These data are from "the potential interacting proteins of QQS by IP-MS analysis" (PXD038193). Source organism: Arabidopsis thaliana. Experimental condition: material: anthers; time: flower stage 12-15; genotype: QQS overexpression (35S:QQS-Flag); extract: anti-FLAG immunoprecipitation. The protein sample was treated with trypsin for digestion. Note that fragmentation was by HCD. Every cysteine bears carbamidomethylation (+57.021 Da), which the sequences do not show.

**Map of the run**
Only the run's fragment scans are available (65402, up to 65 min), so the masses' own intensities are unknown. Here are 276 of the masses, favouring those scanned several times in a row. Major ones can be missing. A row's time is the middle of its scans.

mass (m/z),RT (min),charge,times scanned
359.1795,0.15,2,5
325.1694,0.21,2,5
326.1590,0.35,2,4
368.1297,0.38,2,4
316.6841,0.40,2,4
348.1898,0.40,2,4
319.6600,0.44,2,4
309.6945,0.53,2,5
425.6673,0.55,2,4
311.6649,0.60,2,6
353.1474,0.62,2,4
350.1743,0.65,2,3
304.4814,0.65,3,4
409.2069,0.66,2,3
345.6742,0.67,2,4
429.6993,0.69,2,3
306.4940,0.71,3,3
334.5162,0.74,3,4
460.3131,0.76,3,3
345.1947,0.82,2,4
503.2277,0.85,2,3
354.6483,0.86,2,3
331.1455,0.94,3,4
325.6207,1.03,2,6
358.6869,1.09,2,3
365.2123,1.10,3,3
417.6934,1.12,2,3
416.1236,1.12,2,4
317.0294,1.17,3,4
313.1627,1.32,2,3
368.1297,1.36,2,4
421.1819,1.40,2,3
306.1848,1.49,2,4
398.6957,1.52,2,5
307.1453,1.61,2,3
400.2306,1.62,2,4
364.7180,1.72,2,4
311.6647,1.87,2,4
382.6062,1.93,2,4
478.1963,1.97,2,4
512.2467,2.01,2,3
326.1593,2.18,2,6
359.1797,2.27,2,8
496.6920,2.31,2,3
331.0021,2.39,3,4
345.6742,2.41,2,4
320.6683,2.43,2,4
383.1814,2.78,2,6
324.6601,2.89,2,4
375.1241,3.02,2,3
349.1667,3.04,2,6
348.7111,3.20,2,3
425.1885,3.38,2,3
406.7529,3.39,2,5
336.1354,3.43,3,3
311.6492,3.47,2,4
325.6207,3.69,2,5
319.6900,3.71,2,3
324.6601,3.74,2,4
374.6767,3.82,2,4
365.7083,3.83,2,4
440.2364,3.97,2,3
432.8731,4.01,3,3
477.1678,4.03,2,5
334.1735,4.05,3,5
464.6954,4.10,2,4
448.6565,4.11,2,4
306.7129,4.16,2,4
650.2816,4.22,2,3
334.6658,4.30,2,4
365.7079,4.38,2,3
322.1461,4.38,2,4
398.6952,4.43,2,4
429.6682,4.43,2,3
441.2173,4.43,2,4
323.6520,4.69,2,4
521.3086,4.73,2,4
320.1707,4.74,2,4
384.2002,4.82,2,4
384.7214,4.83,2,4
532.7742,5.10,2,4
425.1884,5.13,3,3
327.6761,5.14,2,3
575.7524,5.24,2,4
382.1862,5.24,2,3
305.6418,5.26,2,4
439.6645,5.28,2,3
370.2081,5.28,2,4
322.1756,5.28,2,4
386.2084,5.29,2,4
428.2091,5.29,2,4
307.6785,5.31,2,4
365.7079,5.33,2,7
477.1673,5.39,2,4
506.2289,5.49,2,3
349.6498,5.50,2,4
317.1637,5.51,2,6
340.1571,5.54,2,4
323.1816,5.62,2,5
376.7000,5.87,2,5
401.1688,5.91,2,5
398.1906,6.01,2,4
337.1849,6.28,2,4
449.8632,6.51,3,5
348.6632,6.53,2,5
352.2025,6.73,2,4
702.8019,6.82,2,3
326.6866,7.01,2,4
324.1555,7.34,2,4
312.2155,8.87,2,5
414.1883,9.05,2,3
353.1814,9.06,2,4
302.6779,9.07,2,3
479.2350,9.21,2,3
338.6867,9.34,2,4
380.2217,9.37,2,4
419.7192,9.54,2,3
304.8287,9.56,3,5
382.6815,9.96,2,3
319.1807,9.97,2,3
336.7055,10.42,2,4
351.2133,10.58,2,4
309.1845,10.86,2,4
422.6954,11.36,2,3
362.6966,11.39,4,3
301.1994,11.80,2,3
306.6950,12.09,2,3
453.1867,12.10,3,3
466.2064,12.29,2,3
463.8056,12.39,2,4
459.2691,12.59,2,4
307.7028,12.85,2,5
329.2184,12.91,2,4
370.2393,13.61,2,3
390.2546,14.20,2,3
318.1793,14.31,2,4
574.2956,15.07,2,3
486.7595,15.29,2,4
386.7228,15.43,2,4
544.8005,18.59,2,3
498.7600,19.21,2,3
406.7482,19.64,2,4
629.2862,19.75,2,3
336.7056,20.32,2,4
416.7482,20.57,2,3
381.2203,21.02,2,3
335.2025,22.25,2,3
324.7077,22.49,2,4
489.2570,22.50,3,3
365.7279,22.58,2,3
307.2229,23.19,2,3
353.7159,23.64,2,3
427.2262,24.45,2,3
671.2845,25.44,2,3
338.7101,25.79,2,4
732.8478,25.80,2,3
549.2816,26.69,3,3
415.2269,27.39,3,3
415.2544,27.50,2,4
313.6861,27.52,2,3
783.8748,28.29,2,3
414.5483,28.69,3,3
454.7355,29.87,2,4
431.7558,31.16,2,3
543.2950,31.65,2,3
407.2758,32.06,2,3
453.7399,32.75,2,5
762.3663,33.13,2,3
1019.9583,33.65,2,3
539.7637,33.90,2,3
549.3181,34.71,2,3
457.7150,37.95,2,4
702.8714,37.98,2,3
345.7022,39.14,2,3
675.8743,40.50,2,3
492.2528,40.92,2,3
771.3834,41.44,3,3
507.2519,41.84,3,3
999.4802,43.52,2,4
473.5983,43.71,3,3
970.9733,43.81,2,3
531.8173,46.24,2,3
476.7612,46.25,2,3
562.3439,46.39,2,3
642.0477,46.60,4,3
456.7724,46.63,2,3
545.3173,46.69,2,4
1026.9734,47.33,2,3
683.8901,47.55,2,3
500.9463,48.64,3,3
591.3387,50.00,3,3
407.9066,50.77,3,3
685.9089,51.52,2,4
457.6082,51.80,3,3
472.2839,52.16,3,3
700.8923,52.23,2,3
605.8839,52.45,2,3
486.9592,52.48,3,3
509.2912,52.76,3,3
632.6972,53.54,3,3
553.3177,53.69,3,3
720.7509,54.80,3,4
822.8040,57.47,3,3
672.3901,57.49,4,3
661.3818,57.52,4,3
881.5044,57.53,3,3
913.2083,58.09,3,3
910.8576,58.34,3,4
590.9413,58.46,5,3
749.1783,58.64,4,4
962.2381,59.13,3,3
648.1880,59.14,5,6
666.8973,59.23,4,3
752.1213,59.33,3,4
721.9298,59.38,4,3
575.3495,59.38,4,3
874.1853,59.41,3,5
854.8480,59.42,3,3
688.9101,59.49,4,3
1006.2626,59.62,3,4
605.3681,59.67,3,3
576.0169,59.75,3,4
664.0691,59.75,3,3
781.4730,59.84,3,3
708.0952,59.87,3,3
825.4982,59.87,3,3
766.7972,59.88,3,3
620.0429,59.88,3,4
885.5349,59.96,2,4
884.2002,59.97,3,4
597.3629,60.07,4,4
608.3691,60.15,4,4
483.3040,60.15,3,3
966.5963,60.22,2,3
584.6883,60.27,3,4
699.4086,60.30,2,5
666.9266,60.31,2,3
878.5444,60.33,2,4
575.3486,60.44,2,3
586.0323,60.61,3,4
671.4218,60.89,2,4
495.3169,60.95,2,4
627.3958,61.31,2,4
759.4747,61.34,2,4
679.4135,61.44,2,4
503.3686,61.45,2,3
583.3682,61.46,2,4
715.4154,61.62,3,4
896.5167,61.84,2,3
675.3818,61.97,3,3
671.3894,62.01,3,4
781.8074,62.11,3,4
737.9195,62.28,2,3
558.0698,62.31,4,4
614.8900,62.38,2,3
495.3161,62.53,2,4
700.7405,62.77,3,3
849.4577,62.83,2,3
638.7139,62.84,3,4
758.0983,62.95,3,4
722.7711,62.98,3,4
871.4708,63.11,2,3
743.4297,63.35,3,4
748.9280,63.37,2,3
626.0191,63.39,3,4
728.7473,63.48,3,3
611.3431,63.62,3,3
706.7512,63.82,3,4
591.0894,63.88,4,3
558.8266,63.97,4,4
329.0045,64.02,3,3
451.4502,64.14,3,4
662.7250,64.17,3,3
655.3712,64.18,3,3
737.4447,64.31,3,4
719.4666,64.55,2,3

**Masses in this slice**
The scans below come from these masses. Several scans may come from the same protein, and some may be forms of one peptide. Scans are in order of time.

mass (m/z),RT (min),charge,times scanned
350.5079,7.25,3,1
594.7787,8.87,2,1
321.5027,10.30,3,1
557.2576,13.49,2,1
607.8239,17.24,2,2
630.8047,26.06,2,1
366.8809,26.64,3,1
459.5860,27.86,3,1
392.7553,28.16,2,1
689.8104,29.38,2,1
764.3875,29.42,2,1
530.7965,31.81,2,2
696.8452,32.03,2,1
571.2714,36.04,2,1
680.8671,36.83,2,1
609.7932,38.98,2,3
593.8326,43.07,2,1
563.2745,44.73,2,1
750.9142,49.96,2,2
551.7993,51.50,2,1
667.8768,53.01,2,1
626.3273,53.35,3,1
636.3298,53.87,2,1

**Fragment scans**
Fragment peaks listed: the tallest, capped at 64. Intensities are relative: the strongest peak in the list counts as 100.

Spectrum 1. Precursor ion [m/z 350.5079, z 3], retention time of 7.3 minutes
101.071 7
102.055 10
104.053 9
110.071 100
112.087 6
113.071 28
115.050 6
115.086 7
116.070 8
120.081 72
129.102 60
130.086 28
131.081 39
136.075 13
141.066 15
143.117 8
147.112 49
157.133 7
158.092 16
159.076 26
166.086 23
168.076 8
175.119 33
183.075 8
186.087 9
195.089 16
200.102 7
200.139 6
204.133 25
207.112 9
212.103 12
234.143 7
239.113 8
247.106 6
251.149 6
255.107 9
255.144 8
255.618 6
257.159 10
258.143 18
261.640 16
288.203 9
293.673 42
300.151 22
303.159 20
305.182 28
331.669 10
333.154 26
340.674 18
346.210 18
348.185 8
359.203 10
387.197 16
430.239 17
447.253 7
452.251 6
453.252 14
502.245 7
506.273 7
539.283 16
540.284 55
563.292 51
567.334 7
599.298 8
Interpretation: unassigned

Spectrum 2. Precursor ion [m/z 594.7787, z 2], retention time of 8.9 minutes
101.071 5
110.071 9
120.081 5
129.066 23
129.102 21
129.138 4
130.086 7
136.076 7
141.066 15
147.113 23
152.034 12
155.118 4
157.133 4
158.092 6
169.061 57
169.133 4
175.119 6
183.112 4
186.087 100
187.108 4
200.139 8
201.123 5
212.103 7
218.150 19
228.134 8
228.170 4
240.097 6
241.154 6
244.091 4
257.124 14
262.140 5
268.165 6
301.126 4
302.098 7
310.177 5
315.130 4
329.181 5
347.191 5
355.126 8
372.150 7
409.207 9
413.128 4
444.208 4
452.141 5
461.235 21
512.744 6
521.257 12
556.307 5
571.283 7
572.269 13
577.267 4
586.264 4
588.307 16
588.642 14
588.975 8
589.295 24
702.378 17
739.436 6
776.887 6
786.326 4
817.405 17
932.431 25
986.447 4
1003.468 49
Interpretation: GQADDIQNEAK
Confidence: 0.99
Peak labels: 101.071 is Q immonium; 129.102 is y(1)-H2O+; 130.086 is y(1)-NH3+; 147.113 is y(1)+; 158.092 is a(2)+; 169.061 is b(2)-NH3+; 186.087 is b(2)+; 200.139 is y(2)-H2O+; 201.123 is y(2)-NH3+; 218.150 is y(2)+; 240.097 is b(3)-NH3+; 244.091 is int. NE; 257.124 is b(3)+; 302.098 is int. ADD; 315.130 is int. QAD; 329.181 is y(3)-H2O+; 347.191 is y(3)+; 355.126 is b(4)-NH3+; 372.150 is b(4)+; 409.207 is y(7)++; 444.208 is y(4)-NH3+; 461.235 is y(4)+; 571.283 is y(5)-H2O+; 572.269 is y(5)-NH3+; 586.264 is parent-NH3++; 589.295 is y(5)+; 702.378 is y(6)+; 817.405 is y(7)+; 932.431 is y(8)+; 986.447 is y(9)-NH3+; 1003.468 is y(9)+

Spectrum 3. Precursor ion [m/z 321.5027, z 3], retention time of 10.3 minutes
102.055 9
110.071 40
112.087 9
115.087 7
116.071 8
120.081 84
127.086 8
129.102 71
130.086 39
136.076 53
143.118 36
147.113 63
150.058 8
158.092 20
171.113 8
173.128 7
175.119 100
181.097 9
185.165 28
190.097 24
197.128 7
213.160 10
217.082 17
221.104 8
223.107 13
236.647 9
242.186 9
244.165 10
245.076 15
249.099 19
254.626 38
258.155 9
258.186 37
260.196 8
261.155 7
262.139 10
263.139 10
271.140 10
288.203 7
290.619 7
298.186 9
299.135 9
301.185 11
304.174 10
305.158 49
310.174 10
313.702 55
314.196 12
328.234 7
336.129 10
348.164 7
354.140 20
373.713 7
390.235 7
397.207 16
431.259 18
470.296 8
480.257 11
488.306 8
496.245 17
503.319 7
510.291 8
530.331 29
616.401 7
Interpretation: SEHVLSYK
Confidence: 0.99
Peak labels: 102.055 is E immonium; 110.071 is H immonium; 129.102 is y(1)-H2O+; 130.086 is y(1)-NH3+; 136.076 is Y immonium; 147.113 is y(1)+; 217.082 is b(2)+; 310.174 is y(2)+; 336.129 is b(3)-H2O+; 354.140 is b(3)+; 373.713 is y(6)++; 397.207 is y(3)+; 510.291 is y(4)+

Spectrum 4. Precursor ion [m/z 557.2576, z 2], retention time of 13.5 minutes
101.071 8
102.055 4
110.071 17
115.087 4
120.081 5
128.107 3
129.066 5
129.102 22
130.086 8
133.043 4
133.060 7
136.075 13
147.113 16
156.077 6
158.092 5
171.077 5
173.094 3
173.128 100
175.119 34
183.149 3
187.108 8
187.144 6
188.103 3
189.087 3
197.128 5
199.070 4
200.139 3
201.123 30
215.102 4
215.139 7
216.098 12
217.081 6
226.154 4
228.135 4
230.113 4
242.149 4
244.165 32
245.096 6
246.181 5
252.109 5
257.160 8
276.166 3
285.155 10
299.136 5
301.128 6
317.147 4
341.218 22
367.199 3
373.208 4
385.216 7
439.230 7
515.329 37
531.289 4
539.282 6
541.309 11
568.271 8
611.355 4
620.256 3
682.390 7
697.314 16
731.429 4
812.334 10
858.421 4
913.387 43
Interpretation: SITDEEYTR
Confidence: 0.99
Peak labels: 102.055 is E immonium; 136.075 is Y immonium; 158.092 is y(1)-NH3+; 173.128 is a(2)+; 175.119 is y(1)+; 187.144 is int. IT-CO; 189.087 is int. TD-CO; 197.128 is int. IT-H2O; 199.070 is int. TD-H2O; 201.123 is b(2)+; 215.139 is int. IT; 217.081 is int. TD; 276.166 is y(2)+; 439.230 is y(3)+; 568.271 is y(4)+; 697.314 is y(5)+; 812.334 is y(6)+; 913.387 is y(7)+

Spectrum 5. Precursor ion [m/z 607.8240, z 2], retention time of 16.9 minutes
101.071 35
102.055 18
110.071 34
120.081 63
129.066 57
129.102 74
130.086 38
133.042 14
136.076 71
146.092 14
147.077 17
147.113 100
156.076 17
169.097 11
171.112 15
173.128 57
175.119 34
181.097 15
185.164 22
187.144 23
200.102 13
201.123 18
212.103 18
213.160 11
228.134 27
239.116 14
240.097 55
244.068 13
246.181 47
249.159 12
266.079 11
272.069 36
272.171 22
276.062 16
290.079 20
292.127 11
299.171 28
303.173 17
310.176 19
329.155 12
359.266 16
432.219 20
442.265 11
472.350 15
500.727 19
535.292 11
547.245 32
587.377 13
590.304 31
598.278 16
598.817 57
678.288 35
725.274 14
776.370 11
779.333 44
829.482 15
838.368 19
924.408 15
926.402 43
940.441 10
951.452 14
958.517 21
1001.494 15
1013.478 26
Interpretation: QQENQDLLVK
Confidence: 0.99
Peak labels: 101.071 is a(1)+; 102.055 is E immonium; 129.102 is y(1)-H2O+; 130.086 is y(1)-NH3+; 147.113 is y(1)+; 239.116 is b(2)-H2O+; 240.097 is b(2)-NH3+; 246.181 is y(2)+; 359.266 is y(3)+; 472.350 is y(4)+; 587.377 is y(5)+; 598.817 is parent-H2O++; 725.274 is b(6)-H2O+; 829.482 is y(7)+; 838.368 is b(7)-H2O+; 951.452 is b(8)-H2O+; 958.517 is y(8)+

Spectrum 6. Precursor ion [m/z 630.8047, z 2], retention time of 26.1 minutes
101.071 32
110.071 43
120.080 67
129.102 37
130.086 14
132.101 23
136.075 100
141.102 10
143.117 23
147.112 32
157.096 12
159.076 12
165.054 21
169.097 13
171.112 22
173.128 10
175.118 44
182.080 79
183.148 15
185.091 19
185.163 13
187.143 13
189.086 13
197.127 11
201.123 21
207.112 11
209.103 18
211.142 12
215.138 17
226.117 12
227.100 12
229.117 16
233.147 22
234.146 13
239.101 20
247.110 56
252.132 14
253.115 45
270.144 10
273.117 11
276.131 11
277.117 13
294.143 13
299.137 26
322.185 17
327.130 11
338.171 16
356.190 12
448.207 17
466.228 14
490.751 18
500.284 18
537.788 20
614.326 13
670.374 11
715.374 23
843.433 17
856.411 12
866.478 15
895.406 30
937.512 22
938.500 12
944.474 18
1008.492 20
Interpretation: SPVGTHCVGLAY
Confidence: 0.45
Peak labels: 110.071 is H immonium; 136.075 is Y immonium; 157.096 is a(2)+; 182.080 is y(1)+; 185.091 is b(2)+; 253.115 is y(2)+; 448.207 is b(9)++; 895.406 is b(9)+; 1008.492 is b(10)+

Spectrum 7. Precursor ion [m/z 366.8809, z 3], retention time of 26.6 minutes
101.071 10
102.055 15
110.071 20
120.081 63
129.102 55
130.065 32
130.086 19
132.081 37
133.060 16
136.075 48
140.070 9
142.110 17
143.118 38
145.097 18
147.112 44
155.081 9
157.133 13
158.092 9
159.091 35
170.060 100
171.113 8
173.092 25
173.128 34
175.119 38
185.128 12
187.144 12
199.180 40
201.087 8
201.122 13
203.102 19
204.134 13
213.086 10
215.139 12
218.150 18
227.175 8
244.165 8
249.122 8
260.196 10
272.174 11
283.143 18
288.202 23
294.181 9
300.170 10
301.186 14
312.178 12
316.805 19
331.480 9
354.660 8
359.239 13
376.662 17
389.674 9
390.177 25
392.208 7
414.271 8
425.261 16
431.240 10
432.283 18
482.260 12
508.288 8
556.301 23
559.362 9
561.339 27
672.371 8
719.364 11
Interpretation: IIAEQLHFK
Confidence: 0.99
Peak labels: 101.071 is Q immonium; 102.055 is E immonium; 110.071 is H immonium; 120.081 is F immonium; 129.102 is y(1)-H2O+; 130.086 is y(1)-NH3+; 147.112 is y(1)+; 199.180 is a(2)+; 227.175 is b(2)+; 294.181 is y(2)+; 392.208 is y(6)-H2O++; 431.240 is y(3)+

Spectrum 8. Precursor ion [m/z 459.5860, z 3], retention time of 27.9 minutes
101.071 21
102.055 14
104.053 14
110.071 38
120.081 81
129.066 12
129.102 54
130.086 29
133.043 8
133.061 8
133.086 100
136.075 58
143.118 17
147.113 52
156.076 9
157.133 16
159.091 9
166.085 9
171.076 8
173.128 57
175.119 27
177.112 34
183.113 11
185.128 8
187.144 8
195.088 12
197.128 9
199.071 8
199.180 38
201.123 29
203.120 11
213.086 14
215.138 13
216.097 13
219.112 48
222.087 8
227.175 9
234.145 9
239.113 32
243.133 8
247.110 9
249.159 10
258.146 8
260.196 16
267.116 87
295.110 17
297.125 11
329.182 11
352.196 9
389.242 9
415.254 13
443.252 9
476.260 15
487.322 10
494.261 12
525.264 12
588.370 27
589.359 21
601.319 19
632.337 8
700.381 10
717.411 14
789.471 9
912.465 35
Interpretation: LLTHPDVPDIEK
Confidence: 0.99
Peak labels: 102.055 is E immonium; 110.071 is H immonium; 129.102 is y(1)-H2O+; 130.086 is y(1)-NH3+; 147.113 is y(1)+; 199.180 is a(2)+; 227.175 is b(2)+; 258.146 is y(2)-H2O+; 389.242 is y(3)+; 525.264 is y(9)++; 601.319 is y(5)+; 632.337 is y(11)++; 700.381 is y(6)+; 912.465 is y(8)+

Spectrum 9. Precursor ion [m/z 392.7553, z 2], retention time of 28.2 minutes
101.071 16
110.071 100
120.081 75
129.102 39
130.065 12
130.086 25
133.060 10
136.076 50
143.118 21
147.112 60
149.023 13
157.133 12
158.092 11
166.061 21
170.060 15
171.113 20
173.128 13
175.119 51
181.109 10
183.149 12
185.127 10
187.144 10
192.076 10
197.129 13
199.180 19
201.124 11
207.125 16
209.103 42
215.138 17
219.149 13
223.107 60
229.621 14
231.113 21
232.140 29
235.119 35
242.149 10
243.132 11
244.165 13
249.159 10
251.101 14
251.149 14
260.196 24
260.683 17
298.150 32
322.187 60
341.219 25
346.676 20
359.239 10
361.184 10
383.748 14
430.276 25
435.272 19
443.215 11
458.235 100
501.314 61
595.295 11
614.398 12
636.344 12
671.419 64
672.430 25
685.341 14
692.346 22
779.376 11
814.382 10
Interpretation: IGIAALAR
Confidence: 0.99
Peak labels: 143.118 is a(2)+; 158.092 is y(1)-NH3+; 171.113 is b(2)+; 175.119 is y(1)+; 359.239 is y(3)+; 383.748 is parent-H2O++; 430.276 is y(4)+; 501.314 is y(5)+; 614.398 is y(6)+; 671.419 is y(7)+
Probably mixed in: LAHLLQLSPHPEGR, 4+, precursor 392.72. Ions: 185.127 is b(2)+; 232.140 is y(2)+; 322.187 is b(3)+; 361.184 is y(3)+; 435.272 is b(4)+; 458.235 is y(4)+; 595.295 is y(5)+; 692.346 is y(6)+; 779.376 is y(7)+

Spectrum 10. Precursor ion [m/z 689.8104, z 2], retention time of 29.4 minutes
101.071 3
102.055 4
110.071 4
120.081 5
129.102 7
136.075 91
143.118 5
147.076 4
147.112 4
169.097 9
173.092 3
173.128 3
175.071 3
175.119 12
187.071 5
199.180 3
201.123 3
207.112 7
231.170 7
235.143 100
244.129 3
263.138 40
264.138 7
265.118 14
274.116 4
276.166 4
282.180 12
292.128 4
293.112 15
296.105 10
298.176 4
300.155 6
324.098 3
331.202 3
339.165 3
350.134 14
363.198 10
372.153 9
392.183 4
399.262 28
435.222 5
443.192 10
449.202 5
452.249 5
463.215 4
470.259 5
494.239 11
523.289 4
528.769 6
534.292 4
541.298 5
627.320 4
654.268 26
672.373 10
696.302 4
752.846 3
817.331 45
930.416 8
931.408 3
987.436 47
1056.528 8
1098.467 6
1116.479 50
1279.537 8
Interpretation: VYEGLYCMSTR
Confidence: 0.99
Peak labels: 102.055 is E immonium; 136.075 is Y immonium; 175.119 is y(1)+; 187.071 is int. EG; 235.143 is a(2)+; 263.138 is b(2)+; 265.118 is int. YE-CO; 276.166 is y(2)+; 293.112 is int. YE; 296.105 is int. YC-CO; 300.155 is int. EGL; 324.098 is int. YC; 350.134 is int. YEG; 363.198 is y(3)+; 392.183 is b(3)+; 449.202 is b(4)+; 463.215 is int. YEGL; 494.239 is y(4)+; 654.268 is y(5)+; 817.331 is y(6)+; 930.416 is y(7)+; 987.436 is y(8)+; 1098.467 is y(9)-H2O+; 1116.479 is y(9)+; 1279.537 is y(10)+

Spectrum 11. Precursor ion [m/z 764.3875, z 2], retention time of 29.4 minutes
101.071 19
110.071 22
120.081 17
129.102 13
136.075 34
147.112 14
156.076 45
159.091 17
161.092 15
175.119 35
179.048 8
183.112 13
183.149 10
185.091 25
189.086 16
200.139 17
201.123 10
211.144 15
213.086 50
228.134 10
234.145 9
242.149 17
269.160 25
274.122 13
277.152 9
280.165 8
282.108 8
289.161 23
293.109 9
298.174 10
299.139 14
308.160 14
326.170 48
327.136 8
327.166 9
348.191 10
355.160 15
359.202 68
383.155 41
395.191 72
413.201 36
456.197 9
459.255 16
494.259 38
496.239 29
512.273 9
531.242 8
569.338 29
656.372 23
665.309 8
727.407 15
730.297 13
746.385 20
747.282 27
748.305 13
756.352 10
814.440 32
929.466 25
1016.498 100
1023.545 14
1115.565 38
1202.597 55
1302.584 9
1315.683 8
Interpretation: DPLSVSDSASPIPSR
Confidence: 0.99
Peak labels: 175.119 is y(1)+; 183.112 is int. LS-H2O; 183.149 is int. PL-CO; 185.091 is a(2)+; 201.123 is int. LS; 211.144 is int. PL; 213.086 is b(2)+; 298.174 is a(3)+; 308.160 is b(3)-H2O+; 326.170 is b(3)+; 359.202 is y(3)+; 395.191 is b(4)-H2O+; 413.201 is b(4)+; 494.259 is b(5)-H2O+; 512.273 is b(5)+; 569.338 is y(5)+; 656.372 is y(6)+; 727.407 is y(7)+; 814.440 is y(8)+; 929.466 is y(9)+; 1016.498 is y(10)+; 1115.565 is y(11)+; 1202.597 is y(12)+; 1315.683 is y(13)+

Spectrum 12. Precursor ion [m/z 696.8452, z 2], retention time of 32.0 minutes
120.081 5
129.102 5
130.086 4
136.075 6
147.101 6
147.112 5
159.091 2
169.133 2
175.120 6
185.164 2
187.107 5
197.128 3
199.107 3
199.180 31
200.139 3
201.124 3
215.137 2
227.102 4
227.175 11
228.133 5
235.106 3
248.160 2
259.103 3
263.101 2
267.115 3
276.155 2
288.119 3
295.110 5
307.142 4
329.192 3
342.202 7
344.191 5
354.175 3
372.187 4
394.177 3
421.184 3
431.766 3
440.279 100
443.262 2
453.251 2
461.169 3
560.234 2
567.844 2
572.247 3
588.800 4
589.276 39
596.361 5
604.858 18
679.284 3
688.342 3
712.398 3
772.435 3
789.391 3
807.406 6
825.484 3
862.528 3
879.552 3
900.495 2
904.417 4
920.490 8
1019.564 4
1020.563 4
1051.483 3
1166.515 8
Interpretation: IIDFDTVPANCK
Confidence: 0.99
Peak labels: 120.081 is F immonium; 129.102 is y(1)-H2O+; 130.086 is y(1)-NH3+; 147.112 is y(1)+; 199.180 is a(2)+; 227.175 is b(2)+; 307.142 is y(2)+; 342.202 is b(3)+; 421.184 is y(3)+; 572.247 is y(5)-NH3+; 589.276 is y(5)+; 688.342 is y(6)+; 789.391 is y(7)+; 904.417 is y(8)+; 1051.483 is y(9)+; 1166.515 is y(10)+

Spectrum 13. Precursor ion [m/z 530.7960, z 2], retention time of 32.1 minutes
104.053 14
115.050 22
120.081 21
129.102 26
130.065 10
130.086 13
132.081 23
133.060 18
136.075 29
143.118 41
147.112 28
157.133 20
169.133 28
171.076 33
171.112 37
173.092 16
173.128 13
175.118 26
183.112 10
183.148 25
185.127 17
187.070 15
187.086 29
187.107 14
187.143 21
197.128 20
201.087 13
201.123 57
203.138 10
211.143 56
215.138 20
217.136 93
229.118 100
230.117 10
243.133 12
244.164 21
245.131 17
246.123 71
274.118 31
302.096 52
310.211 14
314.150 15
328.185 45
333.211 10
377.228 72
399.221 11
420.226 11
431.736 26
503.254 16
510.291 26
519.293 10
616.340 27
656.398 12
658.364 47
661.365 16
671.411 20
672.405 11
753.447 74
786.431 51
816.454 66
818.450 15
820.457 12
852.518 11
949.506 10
Interpretation: MISILAQER
Confidence: 0.98
Peak labels: 104.053 is M immonium; 175.118 is y(1)+; 217.136 is a(2)+; 245.131 is b(2)+; 314.150 is b(3)-H2O+; 503.254 is y(4)+; 616.340 is y(5)+; 816.454 is y(7)+

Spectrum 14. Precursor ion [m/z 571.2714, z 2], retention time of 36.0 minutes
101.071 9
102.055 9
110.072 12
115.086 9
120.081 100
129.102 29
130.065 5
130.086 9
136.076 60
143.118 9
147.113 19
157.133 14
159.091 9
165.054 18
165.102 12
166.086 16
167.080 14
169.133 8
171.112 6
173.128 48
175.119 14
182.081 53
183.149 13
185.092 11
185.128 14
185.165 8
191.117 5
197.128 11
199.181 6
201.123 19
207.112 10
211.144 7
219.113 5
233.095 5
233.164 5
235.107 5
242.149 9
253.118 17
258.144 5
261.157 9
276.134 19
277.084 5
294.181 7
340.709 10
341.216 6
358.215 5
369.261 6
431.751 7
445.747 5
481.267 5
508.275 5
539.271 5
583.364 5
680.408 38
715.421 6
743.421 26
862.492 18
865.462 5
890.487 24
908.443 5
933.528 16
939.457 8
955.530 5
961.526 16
Interpretation: M(+15.99)EFASLWNK
Confidence: 0.90
Peak labels: 102.055 is E immonium; 120.081 is F immonium; 129.102 is y(1)-H2O+; 130.086 is y(1)-NH3+; 147.113 is y(1)+; 159.091 is W immonium; 261.157 is y(2)+; 277.084 is b(2)+; 539.271 is parent-CH4SO++; 865.462 is y(7)+

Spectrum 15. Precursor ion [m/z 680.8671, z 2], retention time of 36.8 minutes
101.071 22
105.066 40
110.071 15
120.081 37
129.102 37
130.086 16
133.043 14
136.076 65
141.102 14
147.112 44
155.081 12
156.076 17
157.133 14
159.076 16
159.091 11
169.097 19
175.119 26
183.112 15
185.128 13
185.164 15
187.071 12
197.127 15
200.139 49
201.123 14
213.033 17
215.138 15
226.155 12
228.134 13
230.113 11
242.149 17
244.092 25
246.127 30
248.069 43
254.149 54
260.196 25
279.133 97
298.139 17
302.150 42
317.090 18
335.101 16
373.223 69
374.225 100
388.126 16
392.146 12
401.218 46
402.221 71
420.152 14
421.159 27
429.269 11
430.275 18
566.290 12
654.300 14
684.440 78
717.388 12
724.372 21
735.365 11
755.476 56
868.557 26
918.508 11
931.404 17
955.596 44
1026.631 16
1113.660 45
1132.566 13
Interpretation: SCSASLAPVILSR
Confidence: 0.99
Peak labels: 133.043 is C(cam) immonium; 175.119 is y(1)+; 248.069 is b(2)+; 317.090 is b(3)-H2O+; 335.101 is b(3)+; 388.126 is b(4)-H2O+; 684.440 is y(6)+; 755.476 is y(7)+; 868.557 is y(8)+; 955.596 is y(9)+; 1026.631 is y(10)+; 1113.660 is y(11)+

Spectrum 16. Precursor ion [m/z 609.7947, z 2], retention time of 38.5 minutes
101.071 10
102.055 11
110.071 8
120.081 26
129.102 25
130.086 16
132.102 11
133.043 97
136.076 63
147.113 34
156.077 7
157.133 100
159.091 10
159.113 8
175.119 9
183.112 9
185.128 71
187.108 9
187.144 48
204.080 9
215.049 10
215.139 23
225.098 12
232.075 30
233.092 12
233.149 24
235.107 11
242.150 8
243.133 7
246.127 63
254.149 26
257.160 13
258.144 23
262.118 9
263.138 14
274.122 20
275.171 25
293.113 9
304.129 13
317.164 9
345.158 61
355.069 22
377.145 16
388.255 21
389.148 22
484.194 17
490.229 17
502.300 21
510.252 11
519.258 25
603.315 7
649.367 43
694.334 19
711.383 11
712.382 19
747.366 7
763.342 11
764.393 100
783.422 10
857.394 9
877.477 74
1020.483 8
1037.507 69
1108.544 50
Interpretation: SHGMAPLYETL
Confidence: 0.85
Peak labels: 102.055 is E immonium; 110.071 is H immonium; 132.102 is y(1)+; 136.076 is Y immonium; 215.139 is y(2)-H2O+; 225.098 is b(2)+; 233.149 is y(2)+; 484.194 is b(5)+; 694.334 is b(7)+; 857.394 is b(8)+

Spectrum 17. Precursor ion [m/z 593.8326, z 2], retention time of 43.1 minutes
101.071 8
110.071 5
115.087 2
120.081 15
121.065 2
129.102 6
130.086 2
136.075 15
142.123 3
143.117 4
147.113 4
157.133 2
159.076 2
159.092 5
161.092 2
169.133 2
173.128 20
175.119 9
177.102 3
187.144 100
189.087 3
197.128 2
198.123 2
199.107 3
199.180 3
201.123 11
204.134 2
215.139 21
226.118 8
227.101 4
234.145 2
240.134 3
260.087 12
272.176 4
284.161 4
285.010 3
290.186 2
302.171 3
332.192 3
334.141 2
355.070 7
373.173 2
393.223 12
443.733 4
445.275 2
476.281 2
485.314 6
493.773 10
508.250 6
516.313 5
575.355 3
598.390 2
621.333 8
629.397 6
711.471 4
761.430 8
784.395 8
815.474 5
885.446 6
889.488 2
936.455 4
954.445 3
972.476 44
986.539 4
Interpretation: SLPQWVLTSR
Confidence: 0.85
Peak labels: 101.071 is Q immonium; 159.092 is W immonium; 173.128 is a(2)+; 175.119 is y(1)+; 201.123 is b(2)+; 476.281 is y(4)+; 493.773 is y(8)++; 575.355 is y(5)+; 761.430 is y(6)+; 889.488 is y(7)+; 986.539 is y(8)+

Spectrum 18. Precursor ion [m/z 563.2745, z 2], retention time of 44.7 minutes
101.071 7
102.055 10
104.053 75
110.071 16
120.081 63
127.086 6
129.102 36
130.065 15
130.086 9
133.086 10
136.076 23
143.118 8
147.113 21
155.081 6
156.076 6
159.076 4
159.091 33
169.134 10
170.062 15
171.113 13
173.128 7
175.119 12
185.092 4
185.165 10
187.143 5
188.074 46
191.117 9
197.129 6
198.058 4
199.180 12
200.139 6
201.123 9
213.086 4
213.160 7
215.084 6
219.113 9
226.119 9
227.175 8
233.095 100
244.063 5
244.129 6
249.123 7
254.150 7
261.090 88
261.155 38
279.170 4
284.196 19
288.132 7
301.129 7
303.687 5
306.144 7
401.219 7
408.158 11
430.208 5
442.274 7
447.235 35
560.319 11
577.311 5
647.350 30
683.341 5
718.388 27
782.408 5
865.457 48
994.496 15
Relative to scan 14, this peptide measures about 15.99 Da lighter. Recurring here: that scan's y(1)+, y(2)+ and y(7)+. Moved by the same mass: scan 14's b(2)+ to 261.090.
Interpretation: MEFASLWNK
Confidence: 0.99
Peak labels: 102.055 is E immonium; 104.053 is M immonium; 120.081 is F immonium; 129.102 is y(1)-H2O+; 130.086 is y(1)-NH3+; 147.113 is y(1)+; 159.076 is int. AS; 159.091 is W immonium; 173.128 is int. SL-CO; 191.117 is int. FA-CO; 201.123 is int. SL; 219.113 is int. FA; 233.095 is a(2)+; 244.129 is y(2)-NH3+; 261.090 is b(2)+; 261.155 is y(2)+; 288.132 is int. FAS-H2O; 301.129 is int. WN; 306.144 is int. FAS; 408.158 is b(3)+; 430.208 is y(3)-NH3+; 447.235 is y(3)+; 560.319 is y(4)+; 647.350 is y(5)+; 718.388 is y(6)+; 865.457 is y(7)+; 994.496 is y(8)+

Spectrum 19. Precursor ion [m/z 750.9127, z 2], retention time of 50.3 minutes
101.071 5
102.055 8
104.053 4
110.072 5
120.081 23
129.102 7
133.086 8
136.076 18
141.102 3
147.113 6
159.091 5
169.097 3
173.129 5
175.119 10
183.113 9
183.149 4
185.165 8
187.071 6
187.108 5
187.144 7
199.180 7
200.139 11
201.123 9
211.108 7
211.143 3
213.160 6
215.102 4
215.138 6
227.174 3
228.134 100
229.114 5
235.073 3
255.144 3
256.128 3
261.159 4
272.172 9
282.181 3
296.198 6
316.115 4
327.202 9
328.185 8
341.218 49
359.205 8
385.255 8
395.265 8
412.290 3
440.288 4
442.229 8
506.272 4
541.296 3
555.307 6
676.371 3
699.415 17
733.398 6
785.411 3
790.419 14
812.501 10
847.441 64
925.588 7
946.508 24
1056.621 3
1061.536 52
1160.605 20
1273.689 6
Interpretation: INLVDVGGGGLFSPR
Confidence: 0.99
Peak labels: 120.081 is F immonium; 175.119 is y(1)+; 185.165 is int. LV-CO; 187.108 is int. VD-CO; 200.139 is a(2)+; 211.108 is b(2)-NH3+; 213.160 is int. LV; 215.102 is int. VD; 228.134 is b(2)+; 255.144 is y(2)-NH3+; 261.159 is int. LF; 272.172 is y(2)+; 327.202 is int. NLV; 328.185 is int. LVD; 341.218 is b(3)+; 359.205 is y(3)+; 412.290 is a(4)+; 440.288 is b(4)+; 442.229 is int. NLVD; 506.272 is y(4)+; 676.371 is y(6)+; 733.398 is y(7)+; 790.419 is y(8)+; 847.441 is y(9)+; 946.508 is y(10)+; 1061.536 is y(11)+; 1160.605 is y(12)+; 1273.689 is y(13)+

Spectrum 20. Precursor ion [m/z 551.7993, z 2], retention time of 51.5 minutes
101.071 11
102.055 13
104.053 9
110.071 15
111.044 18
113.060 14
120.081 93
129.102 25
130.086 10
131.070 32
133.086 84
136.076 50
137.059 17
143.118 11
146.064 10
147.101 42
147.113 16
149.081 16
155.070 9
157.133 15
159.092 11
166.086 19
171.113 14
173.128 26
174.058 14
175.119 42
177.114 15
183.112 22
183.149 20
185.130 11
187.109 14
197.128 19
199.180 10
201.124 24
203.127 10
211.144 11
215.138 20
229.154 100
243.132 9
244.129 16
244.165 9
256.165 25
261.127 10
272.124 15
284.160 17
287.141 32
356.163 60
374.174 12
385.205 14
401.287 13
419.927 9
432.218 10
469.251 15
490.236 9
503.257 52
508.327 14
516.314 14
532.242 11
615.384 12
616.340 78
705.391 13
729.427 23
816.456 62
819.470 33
Relative to scan 13, the neutral mass is about 42.01 Da heavier. Recurring here: that scan's y(1)+, y(4)+, y(5)+ and y(7)+. Moved by the same mass: scan 13's b(2)+ to 287.141.
Interpretation: (+42.01)-MISILAQER
Confidence: 0.99
Peak labels: 101.071 is Q immonium; 102.055 is E immonium; 104.053 is M immonium; 146.064 is a(1)+; 174.058 is b(1)+; 175.119 is y(1)+; 287.141 is b(2)+; 356.163 is b(3)-H2O+; 374.174 is b(3)+; 432.218 is y(3)+; 469.251 is b(4)-H2O+; 503.257 is y(4)+; 616.340 is y(5)+; 729.427 is y(6)+; 816.456 is y(7)+

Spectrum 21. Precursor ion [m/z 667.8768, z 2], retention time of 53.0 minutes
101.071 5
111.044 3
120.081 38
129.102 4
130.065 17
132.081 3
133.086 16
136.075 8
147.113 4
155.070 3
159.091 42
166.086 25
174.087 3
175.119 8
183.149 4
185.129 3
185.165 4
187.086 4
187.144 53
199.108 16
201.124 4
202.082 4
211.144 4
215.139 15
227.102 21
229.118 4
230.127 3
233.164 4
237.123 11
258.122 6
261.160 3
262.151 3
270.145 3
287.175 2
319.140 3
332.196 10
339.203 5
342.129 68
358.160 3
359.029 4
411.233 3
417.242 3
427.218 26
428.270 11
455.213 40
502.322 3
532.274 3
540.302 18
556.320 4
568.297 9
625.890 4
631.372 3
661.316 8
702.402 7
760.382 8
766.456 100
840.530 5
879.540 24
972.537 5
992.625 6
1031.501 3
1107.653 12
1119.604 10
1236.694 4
Interpretation: TIFGNVAELLEK via the M+1 peak
Confidence: 0.60
Peak labels: 120.081 is F immonium; 129.102 is y(1)-H2O+; 147.113 is y(1)+; 187.144 is a(2)+; 215.139 is b(2)+; 502.322 is y(4)+; 631.372 is y(5)+; 702.402 is y(6)+; 972.537 is y(9)+; 1119.604 is y(10)+

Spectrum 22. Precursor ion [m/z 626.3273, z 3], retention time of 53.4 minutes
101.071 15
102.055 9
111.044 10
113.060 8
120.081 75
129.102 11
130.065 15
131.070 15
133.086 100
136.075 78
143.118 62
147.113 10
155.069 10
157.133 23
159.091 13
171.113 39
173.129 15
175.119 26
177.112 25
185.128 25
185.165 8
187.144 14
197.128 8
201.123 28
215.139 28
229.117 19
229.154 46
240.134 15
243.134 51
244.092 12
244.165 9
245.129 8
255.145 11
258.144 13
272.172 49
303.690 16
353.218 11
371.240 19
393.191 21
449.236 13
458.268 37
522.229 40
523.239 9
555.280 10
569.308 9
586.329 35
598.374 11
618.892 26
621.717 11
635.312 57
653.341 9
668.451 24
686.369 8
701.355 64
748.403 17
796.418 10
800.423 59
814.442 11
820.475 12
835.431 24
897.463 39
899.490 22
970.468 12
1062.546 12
Interpretation: IASSVLDLDQSLLESMR
Confidence: 0.99
Peak labels: 101.071 is Q immonium; 102.055 is E immonium; 157.133 is a(2)+; 175.119 is y(1)+; 185.128 is b(2)+; 244.165 is a(3)+; 393.191 is y(3)+; 522.229 is y(4)+; 635.312 is y(5)+; 686.369 is b(7)+; 701.355 is y(12)-H2O++; 748.403 is y(6)+; 835.431 is y(7)+
Probably mixed in: GLSLTEAAAYVVDQSVPR, 3+, precursor 626.00. Ions: 171.113 is b(2)+; 258.144 is b(3)+; 272.172 is y(2)+; 371.240 is y(3)+; 458.268 is y(4)+; 586.329 is y(5)+; 800.423 is y(7)+; 899.490 is y(8)+

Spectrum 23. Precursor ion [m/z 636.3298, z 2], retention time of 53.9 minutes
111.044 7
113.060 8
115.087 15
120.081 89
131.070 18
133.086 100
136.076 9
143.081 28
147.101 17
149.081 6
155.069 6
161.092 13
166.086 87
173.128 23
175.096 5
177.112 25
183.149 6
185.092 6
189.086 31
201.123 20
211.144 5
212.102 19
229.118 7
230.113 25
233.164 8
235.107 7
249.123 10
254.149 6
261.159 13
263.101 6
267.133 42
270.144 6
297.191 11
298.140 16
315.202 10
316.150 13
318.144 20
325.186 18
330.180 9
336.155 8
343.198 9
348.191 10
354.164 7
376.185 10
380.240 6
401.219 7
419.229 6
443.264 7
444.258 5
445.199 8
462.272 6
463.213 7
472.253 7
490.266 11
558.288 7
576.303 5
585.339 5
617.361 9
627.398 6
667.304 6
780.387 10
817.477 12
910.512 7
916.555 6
Interpretation: AASLFLDSISTF
Confidence: 0.99
Peak labels: 115.087 is a(2)+; 120.081 is F immonium; 143.081 is b(2)+; 166.086 is y(1)+; 212.102 is b(3)-H2O+; 230.113 is b(3)+; 249.123 is y(2)-H2O+; 267.133 is y(2)+; 298.140 is int. LDS-H2O; 315.202 is a(4)+; 316.150 is int. LDS; 325.186 is b(4)-H2O+; 330.180 is int. SLF-H2O; 336.155 is y(3)-H2O+; 343.198 is b(4)+; 348.191 is int. SLF; 354.164 is y(3)+; 376.185 is int. FLD; 419.229 is int. ASLF; 462.272 is a(5)+; 472.253 is b(5)-H2O+; 490.266 is b(5)+; 585.339 is b(6)-H2O+

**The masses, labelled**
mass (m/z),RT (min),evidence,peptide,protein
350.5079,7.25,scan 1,not assigned,-
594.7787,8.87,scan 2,GQADDIQNEAK,CLPR2
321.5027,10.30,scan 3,SEHVLSYK,ROG2
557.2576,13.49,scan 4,SITDEEYTR,ROG2
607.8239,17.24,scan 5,QQENQDLLVK,XI-K
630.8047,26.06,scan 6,SPVGTHCVGLAY (only a guess),"CLPR2, if the peptide is right"
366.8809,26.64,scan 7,IIAEQLHFK,ROG2
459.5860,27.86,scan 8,LLTHPDVPDIEK,RPN7
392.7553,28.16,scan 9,IGIAALAR,hypothetical protein (A0A7G2EEJ6)
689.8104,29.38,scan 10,VYEGLYCMSTR,RPN7
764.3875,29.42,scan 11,DPLSVSDSASPIPSR,ROG2
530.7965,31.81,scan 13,MISILAQER,hypothetical protein (A0A7G2EEJ6)
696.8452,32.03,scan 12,IIDFDTVPANCK,VSP2
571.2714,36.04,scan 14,M(+15.99)EFASLWNK,hypothetical protein (A0A7G2EEJ6)
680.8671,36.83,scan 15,SCSASLAPVILSR,AAE3
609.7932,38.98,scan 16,SHGMAPLYETL,RPN7
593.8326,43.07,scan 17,SLPQWVLTSR,hypothetical protein (A0A7G2EEJ6)
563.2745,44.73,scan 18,MEFASLWNK,hypothetical protein (A0A7G2EEJ6)
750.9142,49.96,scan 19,INLVDVGGGGLFSPR,ROG2
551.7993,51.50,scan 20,(+42.01)-MISILAQER,hypothetical protein (A0A7G2EEJ6)
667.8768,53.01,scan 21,TIFGNVAELLEK via the M+1 peak (uncertain),"VSP2, if the peptide is right"
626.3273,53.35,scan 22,IASSVLDLDQSLLESMR,RPN7
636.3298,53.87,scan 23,AASLFLDSISTF,RPN7

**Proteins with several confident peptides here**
- Scans 3, 4, 7, 11 and 19: 5 peptides of Trafficking protein particle complex subunit-like protein (ROG2, F4JXM9). These scans cover residues 68-82, 276-284, 427-435, 813-827 and 1132-1139 of its 1190 residues.
- Scans 8, 10, 16, 22 and 23: 5 peptides of 26S proteasome non-ATPase regulatory subunit 6 homolog (RPN7, Q93Y35). These scans cover residues 21-32, 45-72, 180-190 and 195-206 of its 387 residues.
- Scans 9, 13, 14, 17, 18 and 20: 4 peptides of hypothetical protein (AT9943_LOCUS7923, A0A7G2EEJ6). These scans cover residues 267-276, 731-738, 901-909 and 959-967 of its 985 residues.